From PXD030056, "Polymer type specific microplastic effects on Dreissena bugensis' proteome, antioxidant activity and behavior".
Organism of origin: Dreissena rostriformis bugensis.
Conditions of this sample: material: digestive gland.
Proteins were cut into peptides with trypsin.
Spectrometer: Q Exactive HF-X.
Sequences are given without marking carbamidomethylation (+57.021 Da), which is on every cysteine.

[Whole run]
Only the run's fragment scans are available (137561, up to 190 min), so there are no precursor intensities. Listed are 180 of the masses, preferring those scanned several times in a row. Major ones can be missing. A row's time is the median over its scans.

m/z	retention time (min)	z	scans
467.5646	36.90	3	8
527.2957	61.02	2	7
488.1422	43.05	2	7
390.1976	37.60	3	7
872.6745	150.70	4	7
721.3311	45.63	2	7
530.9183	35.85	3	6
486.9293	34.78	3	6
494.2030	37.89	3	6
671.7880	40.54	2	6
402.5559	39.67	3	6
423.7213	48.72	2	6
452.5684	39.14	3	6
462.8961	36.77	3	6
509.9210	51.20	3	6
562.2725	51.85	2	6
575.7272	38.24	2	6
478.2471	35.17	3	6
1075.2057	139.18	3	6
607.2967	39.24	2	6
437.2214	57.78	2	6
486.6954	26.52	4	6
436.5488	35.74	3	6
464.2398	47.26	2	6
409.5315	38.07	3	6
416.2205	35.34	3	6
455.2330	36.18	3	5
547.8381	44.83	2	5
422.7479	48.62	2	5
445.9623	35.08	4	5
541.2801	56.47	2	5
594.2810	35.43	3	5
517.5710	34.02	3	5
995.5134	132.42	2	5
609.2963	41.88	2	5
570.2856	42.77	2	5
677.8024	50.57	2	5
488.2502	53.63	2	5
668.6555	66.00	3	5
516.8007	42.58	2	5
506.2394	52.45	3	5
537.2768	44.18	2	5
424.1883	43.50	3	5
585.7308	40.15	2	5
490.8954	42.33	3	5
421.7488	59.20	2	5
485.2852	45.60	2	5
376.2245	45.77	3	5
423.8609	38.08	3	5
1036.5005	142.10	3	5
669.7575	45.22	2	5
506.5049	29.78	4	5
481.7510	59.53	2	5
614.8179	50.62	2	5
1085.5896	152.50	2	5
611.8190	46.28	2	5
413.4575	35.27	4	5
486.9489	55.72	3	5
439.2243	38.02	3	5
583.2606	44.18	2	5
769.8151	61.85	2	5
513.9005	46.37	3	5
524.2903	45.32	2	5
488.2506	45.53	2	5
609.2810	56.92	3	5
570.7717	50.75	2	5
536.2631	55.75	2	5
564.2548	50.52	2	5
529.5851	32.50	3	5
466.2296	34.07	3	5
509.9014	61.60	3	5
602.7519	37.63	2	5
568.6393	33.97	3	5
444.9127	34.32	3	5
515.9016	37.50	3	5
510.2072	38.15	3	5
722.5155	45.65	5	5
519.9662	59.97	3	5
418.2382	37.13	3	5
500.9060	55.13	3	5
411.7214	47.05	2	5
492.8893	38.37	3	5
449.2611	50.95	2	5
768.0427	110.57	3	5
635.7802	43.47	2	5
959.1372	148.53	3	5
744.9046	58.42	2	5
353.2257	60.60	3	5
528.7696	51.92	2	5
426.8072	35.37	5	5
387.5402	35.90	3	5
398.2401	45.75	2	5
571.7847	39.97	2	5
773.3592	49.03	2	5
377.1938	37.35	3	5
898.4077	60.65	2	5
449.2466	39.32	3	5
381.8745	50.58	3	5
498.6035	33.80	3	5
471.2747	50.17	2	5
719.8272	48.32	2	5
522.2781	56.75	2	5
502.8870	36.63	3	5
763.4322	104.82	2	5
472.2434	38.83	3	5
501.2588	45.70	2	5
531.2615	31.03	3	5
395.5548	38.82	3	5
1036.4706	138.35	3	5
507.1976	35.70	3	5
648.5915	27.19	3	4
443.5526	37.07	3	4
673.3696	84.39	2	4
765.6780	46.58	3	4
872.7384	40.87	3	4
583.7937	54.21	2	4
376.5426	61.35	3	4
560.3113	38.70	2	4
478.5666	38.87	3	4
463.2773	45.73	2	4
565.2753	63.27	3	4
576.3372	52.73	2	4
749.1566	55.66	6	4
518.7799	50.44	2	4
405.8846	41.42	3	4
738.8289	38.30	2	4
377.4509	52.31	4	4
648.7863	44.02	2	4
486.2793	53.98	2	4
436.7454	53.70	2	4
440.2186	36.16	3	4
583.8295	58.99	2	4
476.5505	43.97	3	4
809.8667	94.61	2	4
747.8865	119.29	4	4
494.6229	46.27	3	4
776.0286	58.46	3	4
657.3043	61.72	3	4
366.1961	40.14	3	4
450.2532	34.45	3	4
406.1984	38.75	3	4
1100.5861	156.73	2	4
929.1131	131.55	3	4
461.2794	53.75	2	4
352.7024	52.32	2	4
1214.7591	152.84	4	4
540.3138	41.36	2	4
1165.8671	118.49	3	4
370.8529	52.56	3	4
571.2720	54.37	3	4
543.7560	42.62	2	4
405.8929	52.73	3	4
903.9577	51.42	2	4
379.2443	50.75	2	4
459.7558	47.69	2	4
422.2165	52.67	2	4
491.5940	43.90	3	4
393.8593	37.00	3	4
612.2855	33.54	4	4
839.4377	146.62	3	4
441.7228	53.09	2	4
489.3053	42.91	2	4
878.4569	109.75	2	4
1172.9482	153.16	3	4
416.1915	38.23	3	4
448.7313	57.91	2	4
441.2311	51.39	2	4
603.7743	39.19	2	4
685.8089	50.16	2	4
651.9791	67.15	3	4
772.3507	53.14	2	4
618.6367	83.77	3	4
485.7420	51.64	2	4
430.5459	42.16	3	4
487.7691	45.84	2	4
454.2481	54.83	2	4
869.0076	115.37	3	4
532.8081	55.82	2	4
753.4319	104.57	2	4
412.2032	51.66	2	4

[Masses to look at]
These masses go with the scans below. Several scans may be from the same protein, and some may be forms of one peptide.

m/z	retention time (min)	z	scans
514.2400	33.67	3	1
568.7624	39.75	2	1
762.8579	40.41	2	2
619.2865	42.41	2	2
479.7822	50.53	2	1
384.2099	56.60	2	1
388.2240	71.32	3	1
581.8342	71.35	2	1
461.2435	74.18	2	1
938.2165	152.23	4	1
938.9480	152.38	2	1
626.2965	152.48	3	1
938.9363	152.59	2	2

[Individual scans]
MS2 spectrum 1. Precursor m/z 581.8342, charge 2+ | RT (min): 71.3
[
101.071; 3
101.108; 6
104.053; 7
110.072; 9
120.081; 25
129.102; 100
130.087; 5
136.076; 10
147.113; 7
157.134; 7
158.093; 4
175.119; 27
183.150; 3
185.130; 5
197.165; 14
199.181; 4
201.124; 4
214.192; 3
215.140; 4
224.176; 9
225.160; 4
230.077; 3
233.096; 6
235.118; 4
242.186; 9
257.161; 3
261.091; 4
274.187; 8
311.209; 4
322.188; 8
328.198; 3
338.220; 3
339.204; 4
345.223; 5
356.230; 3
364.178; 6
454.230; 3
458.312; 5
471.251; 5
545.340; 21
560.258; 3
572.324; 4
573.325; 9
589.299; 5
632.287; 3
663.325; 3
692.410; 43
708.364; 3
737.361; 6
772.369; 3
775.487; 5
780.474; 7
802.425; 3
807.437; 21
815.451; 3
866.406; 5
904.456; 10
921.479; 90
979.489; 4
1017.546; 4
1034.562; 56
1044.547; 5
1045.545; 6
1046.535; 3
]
Matched peaks:
m/z 175.119: y1
m/z 274.187: y2
m/z 345.223: y3
m/z 458.312: y4
m/z 545.340: y5
m/z 692.410: y6
m/z 807.437: y7
m/z 921.479: y8
m/z 1034.562: y9
m/z 242.186: b2
m/z 356.230: b3
m/z 471.251: b4
m/z 158.093: y1-NH3
m/z 257.161: y2-NH3
m/z 328.198: y3-NH3
m/z 904.456: y8-NH3
m/z 1017.546: y9-NH3
m/z 224.176: b2-H2O
m/z 225.160: b2-NH3
m/z 338.220: b3-H2O
m/z 339.204: b3-NH3
m/z 454.230: b4-NH3
m/z 101.108: a1
m/z 214.192: a2
m/z 573.325: parent-NH3(2+)
m/z 157.134: internal LA-CO
m/z 185.130: internal LA
m/z 201.124: internal SL
m/z 230.077: internal ND
m/z 120.081: imm. F
Shortlist: {"KLNDFSLAVR": "99%"}
From: Cytochrome c oxidase subunit 5A, mitochondrial (DPMN_114715, A0A9D4KLI5, Dreissena polymorpha)

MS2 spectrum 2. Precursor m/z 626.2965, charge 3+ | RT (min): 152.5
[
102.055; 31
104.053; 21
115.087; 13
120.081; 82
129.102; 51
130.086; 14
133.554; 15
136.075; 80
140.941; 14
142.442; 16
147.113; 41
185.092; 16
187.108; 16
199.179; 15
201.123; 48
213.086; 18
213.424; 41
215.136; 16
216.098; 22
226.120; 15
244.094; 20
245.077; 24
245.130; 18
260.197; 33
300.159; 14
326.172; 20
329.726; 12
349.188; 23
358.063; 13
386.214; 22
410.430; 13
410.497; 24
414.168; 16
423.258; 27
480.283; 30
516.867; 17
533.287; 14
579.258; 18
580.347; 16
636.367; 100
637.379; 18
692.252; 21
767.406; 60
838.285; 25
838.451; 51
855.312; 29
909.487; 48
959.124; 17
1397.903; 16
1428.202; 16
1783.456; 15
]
Matched peaks:
m/z 147.113: y1
m/z 260.197: y2
m/z 423.258: y3
m/z 480.283: y4
m/z 636.367: y6
m/z 767.406: y7
m/z 838.451: y8
m/z 909.487: y9
m/z 244.094: b2
m/z 692.252: b6
m/z 855.312: b7
m/z 129.102: y1-H2O
m/z 130.086: y1-NH3
m/z 838.285: b7-NH3
m/z 216.098: a2
m/z 245.077: internal DE
m/z 102.055: imm. E
m/z 104.053: imm. M
m/z 120.081: imm. F
m/z 136.075: imm. Y
Shortlist: {"NEGFDEYLAAMGVGYIK": "99%"}
From: Cytosolic fatty-acid binding proteins domain-containing protein (DPMN_011086, A0A9D4S5P8, Dreissena polymorpha)

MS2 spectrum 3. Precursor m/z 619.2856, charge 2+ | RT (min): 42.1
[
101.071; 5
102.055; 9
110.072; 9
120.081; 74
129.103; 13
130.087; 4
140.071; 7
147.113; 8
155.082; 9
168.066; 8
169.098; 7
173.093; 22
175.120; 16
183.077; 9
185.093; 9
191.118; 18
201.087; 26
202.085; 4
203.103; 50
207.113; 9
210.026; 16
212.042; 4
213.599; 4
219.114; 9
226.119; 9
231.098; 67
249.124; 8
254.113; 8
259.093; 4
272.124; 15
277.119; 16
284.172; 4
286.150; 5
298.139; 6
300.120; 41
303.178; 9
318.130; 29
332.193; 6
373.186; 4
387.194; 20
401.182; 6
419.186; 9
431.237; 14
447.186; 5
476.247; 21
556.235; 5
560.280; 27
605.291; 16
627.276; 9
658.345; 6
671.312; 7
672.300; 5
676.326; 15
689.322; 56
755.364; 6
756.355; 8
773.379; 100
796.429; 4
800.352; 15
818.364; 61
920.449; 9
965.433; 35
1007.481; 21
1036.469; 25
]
Matched peaks:
m/z 147.113: y1
m/z 332.193: y3
m/z 476.247: y5
m/z 605.291: y6
m/z 676.326: y7
m/z 773.379: y8
m/z 387.194: y8(2+)
m/z 920.449: y9
m/z 1007.481: y10
m/z 231.098: b2
m/z 318.130: b3
m/z 129.103: y1-H2O
m/z 130.087: y1-NH3
m/z 755.364: y8-H2O
m/z 756.355: y8-NH3
m/z 300.120: b3-H2O
m/z 447.186: b4-H2O
m/z 203.103: a2
m/z 169.098: internal PA
m/z 202.085: internal SN
m/z 298.139: internal PAE
m/z 556.235: internal PAEGSN
m/z 102.055: imm. E
m/z 120.081: imm. F
Shortlist: {"TESFPAEGSNAK": "99%"}
From: Cytosolic fatty-acid binding proteins domain-containing protein (DPMN_011086, A0A9D4S5P8, Dreissena polymorpha)
Likely co-fragmented peptide: EAAFEEEQQR, charge 2, m/z 618.78; its peaks: y1 175.120, b2 201.087, b3 272.124, y2 303.178, y3 431.237, y4 560.280, y5 689.322, y6 818.364, y7 965.433, y8 1036.469

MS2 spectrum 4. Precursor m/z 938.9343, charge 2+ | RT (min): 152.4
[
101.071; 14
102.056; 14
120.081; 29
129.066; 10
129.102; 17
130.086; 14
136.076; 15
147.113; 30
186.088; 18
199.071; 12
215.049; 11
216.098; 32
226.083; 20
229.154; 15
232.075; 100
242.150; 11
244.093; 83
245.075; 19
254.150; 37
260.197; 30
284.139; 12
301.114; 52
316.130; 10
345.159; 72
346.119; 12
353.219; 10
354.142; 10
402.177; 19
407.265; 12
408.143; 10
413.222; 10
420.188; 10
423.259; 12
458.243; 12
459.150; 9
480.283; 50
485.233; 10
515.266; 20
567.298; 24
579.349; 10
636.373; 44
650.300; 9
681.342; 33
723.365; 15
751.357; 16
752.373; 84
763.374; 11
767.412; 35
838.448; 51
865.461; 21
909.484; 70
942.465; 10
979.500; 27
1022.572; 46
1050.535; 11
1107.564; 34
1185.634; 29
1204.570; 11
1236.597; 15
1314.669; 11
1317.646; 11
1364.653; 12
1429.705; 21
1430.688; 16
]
The same neutral mass as scan 2, at another charge and at about the same time. Shared peaks include that scan's y1, y2, y3, y4, y6, y7, y8 and y9.
Matched peaks:
m/z 147.113: y1
m/z 260.197: y2
m/z 423.259: y3
m/z 480.283: y4
m/z 579.349: y5
m/z 636.373: y6
m/z 767.412: y7
m/z 838.448: y8
m/z 909.484: y9
m/z 1022.572: y10
m/z 1185.634: y11
m/z 1314.669: y12
m/z 1429.705: y13
m/z 244.093: b2
m/z 301.114: b3
m/z 129.102: y1-H2O
m/z 130.086: y1-NH3
m/z 226.083: b2-H2O
m/z 216.098: a2
m/z 245.075: internal DE
m/z 345.159: internal MGVG
m/z 408.143: internal DEY
m/z 102.056: imm. E
m/z 120.081: imm. F
m/z 136.076: imm. Y
Shortlist: {"NEGFDEYLAAMGVGYIK": "90%"}
From: Cytosolic fatty-acid binding proteins domain-containing protein (DPMN_011086, A0A9D4S5P8, Dreissena polymorpha)

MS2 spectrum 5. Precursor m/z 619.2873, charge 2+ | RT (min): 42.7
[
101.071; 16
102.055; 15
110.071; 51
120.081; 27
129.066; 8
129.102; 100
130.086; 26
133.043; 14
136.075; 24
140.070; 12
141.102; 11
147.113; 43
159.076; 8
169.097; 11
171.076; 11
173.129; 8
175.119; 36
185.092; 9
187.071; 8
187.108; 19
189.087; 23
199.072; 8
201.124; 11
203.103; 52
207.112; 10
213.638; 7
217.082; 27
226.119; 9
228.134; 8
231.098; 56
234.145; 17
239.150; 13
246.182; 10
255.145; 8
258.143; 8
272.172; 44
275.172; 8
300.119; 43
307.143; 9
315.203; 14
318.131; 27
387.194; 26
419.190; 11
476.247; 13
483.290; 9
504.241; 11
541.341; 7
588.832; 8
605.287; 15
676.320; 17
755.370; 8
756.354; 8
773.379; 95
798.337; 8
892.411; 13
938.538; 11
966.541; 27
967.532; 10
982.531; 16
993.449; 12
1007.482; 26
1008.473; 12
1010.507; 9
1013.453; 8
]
The same precursor as scan 3. Shared peaks include scan 3's b3, y1, y5, y6, y7, y8, y8(2+) and y10.
Matched peaks:
m/z 147.113: y1
m/z 476.247: y5
m/z 605.287: y6
m/z 676.320: y7
m/z 773.379: y8
m/z 387.194: y8(2+)
m/z 1007.482: y10
m/z 504.241: y10(2+)
m/z 231.098: b2
m/z 318.131: b3
m/z 129.102: y1-H2O
m/z 130.086: y1-NH3
m/z 201.124: y2-NH3
m/z 755.370: y8-H2O
m/z 756.354: y8-NH3
m/z 300.119: b3-H2O
m/z 203.103: a2
m/z 141.102: internal PA-CO
m/z 159.076: internal EG-CO
m/z 169.097: internal PA
m/z 187.071: internal EG
m/z 189.087: internal ES-CO
m/z 199.072: internal ES-H2O
m/z 217.082: internal ES
m/z 102.055: imm. E
m/z 120.081: imm. F
Shortlist: {"TESFPAEGSNAK": "99%"}
From: Cytosolic fatty-acid binding proteins domain-containing protein (DPMN_011086, A0A9D4S5P8, Dreissena polymorpha)

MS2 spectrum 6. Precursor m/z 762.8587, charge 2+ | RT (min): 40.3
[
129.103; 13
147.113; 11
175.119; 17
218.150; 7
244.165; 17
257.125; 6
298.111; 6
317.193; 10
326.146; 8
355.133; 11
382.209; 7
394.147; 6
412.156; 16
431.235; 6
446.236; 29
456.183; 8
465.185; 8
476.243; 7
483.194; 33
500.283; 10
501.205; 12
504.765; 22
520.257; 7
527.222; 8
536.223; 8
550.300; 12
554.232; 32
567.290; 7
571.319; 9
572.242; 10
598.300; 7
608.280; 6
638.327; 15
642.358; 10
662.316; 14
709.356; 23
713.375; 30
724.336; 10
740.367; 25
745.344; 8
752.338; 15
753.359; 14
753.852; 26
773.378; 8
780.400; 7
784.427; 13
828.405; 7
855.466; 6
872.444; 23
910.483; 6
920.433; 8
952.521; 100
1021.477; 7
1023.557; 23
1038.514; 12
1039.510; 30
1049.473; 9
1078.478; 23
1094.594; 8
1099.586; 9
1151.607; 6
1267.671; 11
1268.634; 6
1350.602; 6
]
Against scan 5, the neutral mass is about 287.14 Da heavier. The peaks in common include that scan's y1, y5 and y8.
Matched peaks:
m/z 147.113: y1
m/z 218.150: y2
m/z 476.243: y5
m/z 773.378: y8
m/z 752.338: b6
m/z 920.433: b8
m/z 1049.473: b9
m/z 129.103: y1-H2O
m/z 1021.477: a9
m/z 753.852: parent-H2O(2+)
Shortlist: {"MRTESFPAEGSNAK": "90%"}
From: Cytosolic fatty-acid binding proteins domain-containing protein (DPMN_011086, A0A9D4S5P8, Dreissena polymorpha)

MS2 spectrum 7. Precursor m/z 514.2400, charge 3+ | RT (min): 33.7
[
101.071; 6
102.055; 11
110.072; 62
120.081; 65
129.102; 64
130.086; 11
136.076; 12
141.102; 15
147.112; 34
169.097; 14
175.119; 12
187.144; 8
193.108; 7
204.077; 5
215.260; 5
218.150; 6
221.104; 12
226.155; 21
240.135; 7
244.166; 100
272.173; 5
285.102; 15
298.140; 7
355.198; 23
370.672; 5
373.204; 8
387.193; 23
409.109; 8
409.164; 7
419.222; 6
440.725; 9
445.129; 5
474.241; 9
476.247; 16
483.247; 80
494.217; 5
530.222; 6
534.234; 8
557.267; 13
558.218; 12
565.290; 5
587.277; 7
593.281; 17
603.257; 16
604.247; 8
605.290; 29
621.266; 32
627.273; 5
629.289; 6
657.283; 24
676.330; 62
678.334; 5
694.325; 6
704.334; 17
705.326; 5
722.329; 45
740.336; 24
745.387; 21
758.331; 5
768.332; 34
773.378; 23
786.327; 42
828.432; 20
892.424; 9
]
Relative to scan 6, the neutral mass is about 16.00 Da heavier. Recurring here: that scan's y1, y2, y5 and y8. Shifted by that mass: scan 6's b6 to 768.332.
Matched peaks:
m/z 147.112: y1
m/z 218.150: y2
m/z 419.222: y4
m/z 476.247: y5
m/z 605.290: y6
m/z 676.330: y7
m/z 773.378: y8
m/z 387.193: y8(2+)
m/z 534.234: b4
m/z 621.266: b5
m/z 768.332: b6
m/z 129.102: y1-H2O
m/z 130.086: y1-NH3
m/z 587.277: y6-H2O
m/z 557.267: b5-CH4SO
m/z 603.257: b5-H2O
m/z 704.334: b6-CH4SO
m/z 740.336: a6
m/z 298.140: internal PAE
m/z 102.055: imm. E
m/z 120.081: imm. F
Shortlist: {"M(+15.99)RTESFPAEGSNAK": "99%"}
From: Cytosolic fatty-acid binding proteins domain-containing protein (DPMN_011086, A0A9D4S5P8, Dreissena polymorpha)

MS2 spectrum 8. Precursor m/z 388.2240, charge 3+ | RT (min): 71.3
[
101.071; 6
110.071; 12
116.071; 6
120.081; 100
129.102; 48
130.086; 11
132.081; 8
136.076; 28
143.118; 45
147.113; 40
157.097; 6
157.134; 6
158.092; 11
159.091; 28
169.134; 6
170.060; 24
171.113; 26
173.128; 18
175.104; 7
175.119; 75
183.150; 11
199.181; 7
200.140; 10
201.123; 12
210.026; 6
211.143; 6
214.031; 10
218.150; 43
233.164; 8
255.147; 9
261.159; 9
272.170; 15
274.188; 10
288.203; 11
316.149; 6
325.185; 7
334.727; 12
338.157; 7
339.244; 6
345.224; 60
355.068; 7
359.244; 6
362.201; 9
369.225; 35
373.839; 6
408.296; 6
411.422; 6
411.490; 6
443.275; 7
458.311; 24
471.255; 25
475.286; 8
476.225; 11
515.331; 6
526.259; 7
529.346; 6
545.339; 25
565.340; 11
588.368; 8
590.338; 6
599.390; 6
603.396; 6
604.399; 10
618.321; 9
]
The same neutral mass as scan 1, in a different charge state and at about the same time. Shared peaks include scan 1's b4, y1, y2, y3, y4 and y5.
Matched peaks:
m/z 175.119: y1
m/z 274.188: y2
m/z 345.224: y3
m/z 458.311: y4
m/z 545.339: y5
m/z 471.255: b4
m/z 618.321: b5
m/z 158.092: y1-NH3
m/z 120.081: imm. F
Shortlist: {"KLNDFSLAVR": "99%"}
From: Cytochrome c oxidase subunit 5A, mitochondrial (DPMN_114715, A0A9D4KLI5, Dreissena polymorpha)

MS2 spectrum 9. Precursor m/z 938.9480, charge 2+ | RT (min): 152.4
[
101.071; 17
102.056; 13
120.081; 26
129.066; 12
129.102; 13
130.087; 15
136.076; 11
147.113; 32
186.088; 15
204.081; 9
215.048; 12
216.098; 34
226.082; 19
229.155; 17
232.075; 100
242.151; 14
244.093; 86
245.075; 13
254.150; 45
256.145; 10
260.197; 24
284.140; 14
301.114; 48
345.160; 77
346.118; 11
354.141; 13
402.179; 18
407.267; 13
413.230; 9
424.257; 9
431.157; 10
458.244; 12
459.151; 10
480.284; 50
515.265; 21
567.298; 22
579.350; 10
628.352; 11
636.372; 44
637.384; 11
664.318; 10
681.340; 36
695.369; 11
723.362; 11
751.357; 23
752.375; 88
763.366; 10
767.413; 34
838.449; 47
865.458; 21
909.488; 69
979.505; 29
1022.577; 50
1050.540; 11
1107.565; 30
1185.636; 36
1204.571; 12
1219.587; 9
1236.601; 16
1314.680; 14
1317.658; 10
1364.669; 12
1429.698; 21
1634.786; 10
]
Same neutral mass as scan 2, in a different charge state and at about the same time. The peaks in common include scan 2's b2, y1, y2, y4, y6, y7, y8 and y9.
Matched peaks:
m/z 147.113: y1
m/z 260.197: y2
m/z 480.284: y4
m/z 579.350: y5
m/z 636.372: y6
m/z 767.413: y7
m/z 838.449: y8
m/z 909.488: y9
m/z 1022.577: y10
m/z 1185.636: y11
m/z 1314.680: y12
m/z 1429.698: y13
m/z 244.093: b2
m/z 301.114: b3
m/z 129.102: y1-H2O
m/z 130.087: y1-NH3
m/z 226.082: b2-H2O
m/z 431.157: b4-NH3
m/z 216.098: a2
m/z 245.075: internal DE
m/z 345.160: internal MGVG
m/z 102.056: imm. E
m/z 120.081: imm. F
m/z 136.076: imm. Y
Shortlist: {"NEGFDEYLAAMGVGYIK": "90%"}
From: Cytosolic fatty-acid binding proteins domain-containing protein (DPMN_011086, A0A9D4S5P8, Dreissena polymorpha)

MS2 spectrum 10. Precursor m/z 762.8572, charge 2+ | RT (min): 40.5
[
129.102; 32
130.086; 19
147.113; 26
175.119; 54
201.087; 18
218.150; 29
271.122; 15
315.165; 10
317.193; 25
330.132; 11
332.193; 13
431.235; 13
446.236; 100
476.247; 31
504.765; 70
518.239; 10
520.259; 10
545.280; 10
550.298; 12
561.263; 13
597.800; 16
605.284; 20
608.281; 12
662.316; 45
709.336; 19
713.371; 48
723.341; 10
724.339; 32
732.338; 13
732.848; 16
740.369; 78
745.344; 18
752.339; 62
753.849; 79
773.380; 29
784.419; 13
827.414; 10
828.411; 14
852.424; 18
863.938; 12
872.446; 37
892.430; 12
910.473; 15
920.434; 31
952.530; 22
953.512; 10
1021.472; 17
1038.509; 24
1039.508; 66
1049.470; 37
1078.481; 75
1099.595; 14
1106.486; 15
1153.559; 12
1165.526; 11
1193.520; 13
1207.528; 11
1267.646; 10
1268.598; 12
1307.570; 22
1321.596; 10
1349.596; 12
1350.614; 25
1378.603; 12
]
The same precursor as scan 6 and at about the same time. Recurring here: scan 6's b6, b8, b9, y1, y2, y5 and y8.
Matched peaks:
m/z 147.113: y1
m/z 218.150: y2
m/z 332.193: y3
m/z 476.247: y5
m/z 605.284: y6
m/z 773.380: y8
m/z 518.239: b4
m/z 752.339: b6
m/z 920.434: b8
m/z 1049.470: b9
m/z 1106.486: b10
m/z 1193.520: b11
m/z 1307.570: b12
m/z 1378.603: b13
m/z 129.102: y1-H2O
m/z 130.086: y1-NH3
m/z 315.165: y3-NH3
m/z 271.122: b2-NH3
m/z 892.430: a8
m/z 1021.472: a9
m/z 1165.526: a11
m/z 1350.614: a13
m/z 753.849: parent-H2O(2+)
Shortlist: {"MRTESFPAEGSNAK": "99%"}
From: Cytosolic fatty-acid binding proteins domain-containing protein (DPMN_011086, A0A9D4S5P8, Dreissena polymorpha)

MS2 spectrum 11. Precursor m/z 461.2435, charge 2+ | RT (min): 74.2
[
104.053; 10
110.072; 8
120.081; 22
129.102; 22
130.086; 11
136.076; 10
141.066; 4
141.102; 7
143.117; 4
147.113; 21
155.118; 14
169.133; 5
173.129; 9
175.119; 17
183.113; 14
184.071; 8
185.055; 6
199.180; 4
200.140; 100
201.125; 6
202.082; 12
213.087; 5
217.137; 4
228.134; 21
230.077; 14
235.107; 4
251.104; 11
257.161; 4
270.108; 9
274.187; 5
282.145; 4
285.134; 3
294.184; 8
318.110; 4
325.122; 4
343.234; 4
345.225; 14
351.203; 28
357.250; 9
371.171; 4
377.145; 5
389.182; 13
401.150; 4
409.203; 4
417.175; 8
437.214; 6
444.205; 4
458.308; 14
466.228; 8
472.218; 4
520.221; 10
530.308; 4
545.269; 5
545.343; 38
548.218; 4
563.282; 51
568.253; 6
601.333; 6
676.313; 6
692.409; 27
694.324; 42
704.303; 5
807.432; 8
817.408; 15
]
Relative to scan 8, this peptide measures about 241.18 Da lighter. Recurring here: that scan's y1, y2, y3, y4 and y5. Moved by the same mass: that scan's b4 to 230.077 (b2 here), b5 to 377.145 (b3 here).
Matched peaks:
m/z 175.119: y1
m/z 274.187: y2
m/z 345.225: y3
m/z 458.308: y4
m/z 545.343: y5
m/z 692.409: y6
m/z 807.432: y7
m/z 230.077: b2
m/z 377.145: b3
m/z 257.161: y2-NH3
m/z 202.082: a2
m/z 120.081: imm. F
Shortlist: {"NDFSLAVR": "99%"}
From: Cytochrome c oxidase subunit 5A, mitochondrial (DPMN_114715, A0A9D4KLI5, Dreissena polymorpha)

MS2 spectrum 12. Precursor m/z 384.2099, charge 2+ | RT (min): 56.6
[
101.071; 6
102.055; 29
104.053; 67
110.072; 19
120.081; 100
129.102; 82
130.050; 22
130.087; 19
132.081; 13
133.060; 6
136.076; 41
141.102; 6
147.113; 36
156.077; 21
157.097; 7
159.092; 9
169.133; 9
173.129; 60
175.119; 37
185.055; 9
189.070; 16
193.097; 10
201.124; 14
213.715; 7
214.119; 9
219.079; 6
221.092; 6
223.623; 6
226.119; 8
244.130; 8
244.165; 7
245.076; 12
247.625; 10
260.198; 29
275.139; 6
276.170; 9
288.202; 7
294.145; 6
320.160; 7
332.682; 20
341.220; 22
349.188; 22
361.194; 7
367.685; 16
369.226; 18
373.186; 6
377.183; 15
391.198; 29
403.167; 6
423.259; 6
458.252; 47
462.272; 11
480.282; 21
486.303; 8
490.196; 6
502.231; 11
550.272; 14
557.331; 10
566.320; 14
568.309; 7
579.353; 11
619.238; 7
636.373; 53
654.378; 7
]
Compared with scan 4, the neutral mass is about 1109.45 Da lighter. The peaks in common include scan 4's y1, y2, y3, y4, y5 and y6.
Matched peaks:
m/z 147.113: y1
m/z 260.198: y2
m/z 423.259: y3
m/z 480.282: y4
m/z 579.353: y5
m/z 636.373: y6
m/z 189.070: b2
m/z 129.102: y1-H2O
m/z 130.087: y1-NH3
m/z 462.272: y4-H2O
m/z 214.119: internal GVG
m/z 320.160: internal VGY
m/z 377.183: internal GVGY
m/z 104.053: imm. M
m/z 136.076: imm. Y
Shortlist: {"MGVGYIK": "99%"}
From: Cytosolic fatty-acid binding proteins domain-containing protein (DPMN_011086, A0A9D4S5P8, Dreissena polymorpha)

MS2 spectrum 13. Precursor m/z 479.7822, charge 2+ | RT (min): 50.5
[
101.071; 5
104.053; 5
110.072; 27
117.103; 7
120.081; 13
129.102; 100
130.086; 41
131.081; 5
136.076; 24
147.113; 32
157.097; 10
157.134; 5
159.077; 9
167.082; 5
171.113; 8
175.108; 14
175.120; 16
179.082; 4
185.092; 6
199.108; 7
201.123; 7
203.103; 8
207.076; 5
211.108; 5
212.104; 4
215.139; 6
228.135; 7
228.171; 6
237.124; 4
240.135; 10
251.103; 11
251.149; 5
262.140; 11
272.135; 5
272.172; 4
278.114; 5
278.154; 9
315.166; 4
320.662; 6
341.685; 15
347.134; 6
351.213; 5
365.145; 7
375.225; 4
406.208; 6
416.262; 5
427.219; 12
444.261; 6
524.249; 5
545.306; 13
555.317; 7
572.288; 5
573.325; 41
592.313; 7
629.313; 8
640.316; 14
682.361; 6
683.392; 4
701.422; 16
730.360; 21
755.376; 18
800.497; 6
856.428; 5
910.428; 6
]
Matched peaks:
m/z 147.113: y1
m/z 262.140: y2
m/z 375.225: y3
m/z 573.325: y5
m/z 701.422: y6
m/z 351.213: y6(2+)
m/z 800.497: y7
m/z 444.261: y8(2+)
m/z 159.077: b2
m/z 129.102: y1-H2O
m/z 130.086: y1-NH3
m/z 555.317: y5-H2O
m/z 240.135: b3-H2O
m/z 131.081: a2
m/z 427.219: internal PTLD
Shortlist: {"ASVKPTLDK": "99%"}
From: Cytochrome c oxidase subunit 5A, mitochondrial (DPMN_114715, A0A9D4KLI5, Dreissena polymorpha)

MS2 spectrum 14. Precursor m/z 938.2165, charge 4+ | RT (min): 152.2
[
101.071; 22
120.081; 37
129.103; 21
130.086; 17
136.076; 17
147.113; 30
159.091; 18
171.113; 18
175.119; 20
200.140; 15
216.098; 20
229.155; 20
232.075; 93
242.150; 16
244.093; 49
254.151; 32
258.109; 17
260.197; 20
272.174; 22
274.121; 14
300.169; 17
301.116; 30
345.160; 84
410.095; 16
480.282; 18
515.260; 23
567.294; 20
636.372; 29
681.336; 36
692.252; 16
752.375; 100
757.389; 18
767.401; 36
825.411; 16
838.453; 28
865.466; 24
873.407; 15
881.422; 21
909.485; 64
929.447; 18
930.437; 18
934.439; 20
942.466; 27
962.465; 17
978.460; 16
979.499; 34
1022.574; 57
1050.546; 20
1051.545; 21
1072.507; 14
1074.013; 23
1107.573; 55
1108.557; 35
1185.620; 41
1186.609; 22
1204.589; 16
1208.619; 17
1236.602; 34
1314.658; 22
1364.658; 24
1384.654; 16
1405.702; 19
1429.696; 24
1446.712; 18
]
Relative to scan 9, the neutral mass is about 1872.96 Da heavier. Recurring here: scan 9's y6, y7, y8, y9, y10, y11, y12 and y13.
Matched peaks:
m/z 147.113: y1
m/z 260.197: y2
m/z 480.282: y4
m/z 636.372: y6
m/z 767.401: y7
m/z 838.453: y8
m/z 909.485: y9
m/z 1022.574: y10
m/z 1185.620: y11
m/z 1314.658: y12
m/z 1429.696: y13
m/z 978.460: b9
m/z 1364.658: b24(2+)
m/z 129.103: y1-H2O
m/z 130.086: y1-NH3
m/z 873.407: y16-NH3(2+)
m/z 930.437: y17-NH3(2+)
m/z 1050.546: b19-NH3(2+)
m/z 242.150: internal LAG
m/z 274.121: internal AAM
m/z 301.116: internal NEG
m/z 345.160: internal MGVG
m/z 120.081: imm. F
m/z 136.076: imm. Y
m/z 159.091: imm. W
Shortlist: {"SLEGFDESLAGKWLLVKNEGFDEYLAAMGVGYIK": "90%"}
From: Cytosolic fatty-acid binding proteins domain-containing protein (DPMN_011086, A0A9D4S5P8, Dreissena polymorpha)

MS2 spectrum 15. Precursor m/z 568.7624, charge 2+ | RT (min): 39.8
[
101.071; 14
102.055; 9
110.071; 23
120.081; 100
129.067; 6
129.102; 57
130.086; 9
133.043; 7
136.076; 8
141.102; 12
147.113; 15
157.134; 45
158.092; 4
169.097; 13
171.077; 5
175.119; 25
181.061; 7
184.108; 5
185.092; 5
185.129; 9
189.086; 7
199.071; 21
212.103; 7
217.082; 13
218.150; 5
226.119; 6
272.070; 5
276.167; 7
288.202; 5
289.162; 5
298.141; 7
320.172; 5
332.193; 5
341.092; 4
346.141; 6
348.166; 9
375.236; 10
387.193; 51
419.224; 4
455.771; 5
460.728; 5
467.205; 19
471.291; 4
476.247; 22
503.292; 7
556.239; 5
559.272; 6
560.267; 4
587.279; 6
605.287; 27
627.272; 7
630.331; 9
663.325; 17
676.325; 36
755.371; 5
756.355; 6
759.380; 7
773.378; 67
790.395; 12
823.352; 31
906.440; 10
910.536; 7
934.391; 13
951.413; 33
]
Relative to scan 3, the neutral mass is about 101.05 Da lighter. The peaks in common include scan 3's y1, y3, y5, y6, y7, y8 and y8(2+). Shifted by that mass: scan 3's b3 to 217.082 (b2 here).
Matched peaks:
m/z 147.113: y1
m/z 218.150: y2
m/z 332.193: y3
m/z 419.224: y4
m/z 476.247: y5
m/z 605.287: y6
m/z 676.325: y7
m/z 773.378: y8
m/z 387.193: y8(2+)
m/z 460.728: y9(2+)
m/z 217.082: b2
m/z 129.102: y1-H2O
m/z 130.086: y1-NH3
m/z 587.279: y6-H2O
m/z 755.371: y8-H2O
m/z 756.355: y8-NH3
m/z 199.071: b2-H2O
m/z 346.141: b3-H2O
m/z 102.055: a1
m/z 189.086: a2
m/z 141.102: internal PA-CO
m/z 169.097: internal PA
m/z 298.141: internal PAE
m/z 556.239: internal PAEGSN
m/z 120.081: imm. F
Shortlist: {"ESFPAEGSNAK": "99%"}
From: Cytosolic fatty-acid binding proteins domain-containing protein (DPMN_011086, A0A9D4S5P8, Dreissena polymorpha)

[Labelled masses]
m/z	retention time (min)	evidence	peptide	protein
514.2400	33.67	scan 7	M(+15.99)RTESFPAEGSNAK	Cytosolic fatty-acid binding proteins domain-containing protein (A0A9D4S5P8)
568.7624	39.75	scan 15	ESFPAEGSNAK	Cytosolic fatty-acid binding proteins domain-containing protein (A0A9D4S5P8)
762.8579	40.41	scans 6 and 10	MRTESFPAEGSNAK	Cytosolic fatty-acid binding proteins domain-containing protein (A0A9D4S5P8)
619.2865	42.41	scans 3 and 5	TESFPAEGSNAK	Cytosolic fatty-acid binding proteins domain-containing protein (A0A9D4S5P8)
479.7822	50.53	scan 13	ASVKPTLDK	Cytochrome c oxidase subunit 5A, mitochondrial (A0A9D4KLI5)
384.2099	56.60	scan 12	MGVGYIK	Cytosolic fatty-acid binding proteins domain-containing protein (A0A9D4S5P8)
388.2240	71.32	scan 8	KLNDFSLAVR	Cytochrome c oxidase subunit 5A, mitochondrial (A0A9D4KLI5)
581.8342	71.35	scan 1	KLNDFSLAVR	Cytochrome c oxidase subunit 5A, mitochondrial (A0A9D4KLI5)
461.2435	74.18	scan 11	NDFSLAVR	Cytochrome c oxidase subunit 5A, mitochondrial (A0A9D4KLI5)
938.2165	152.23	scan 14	SLEGFDESLAGKWLLVKNEGFDEYLAAMGVGYIK	Cytosolic fatty-acid binding proteins domain-containing protein (A0A9D4S5P8)
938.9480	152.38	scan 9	NEGFDEYLAAMGVGYIK	Cytosolic fatty-acid binding proteins domain-containing protein (A0A9D4S5P8)
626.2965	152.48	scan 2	NEGFDEYLAAMGVGYIK	Cytosolic fatty-acid binding proteins domain-containing protein (A0A9D4S5P8)
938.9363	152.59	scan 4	NEGFDEYLAAMGVGYIK	Cytosolic fatty-acid binding proteins domain-containing protein (A0A9D4S5P8)

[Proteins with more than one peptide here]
- Scans 1, 8, 11 and 13: 3 peptides of Cytochrome c oxidase subunit 5A, mitochondrial (DPMN_114715, A0A9D4KLI5, Dreissena polymorpha). These scans cover residues 89-98 and 119-127 of its 162 residues.
- Scans 2, 3, 4, 5, 6, 7, 9, 10, 12, 14 and 15: 6 peptides of Cytosolic fatty-acid binding proteins domain-containing protein (DPMN_011086, A0A9D4S5P8, Dreissena polymorpha). These scans cover residues 2-35 and 99-112 of its 148 residues.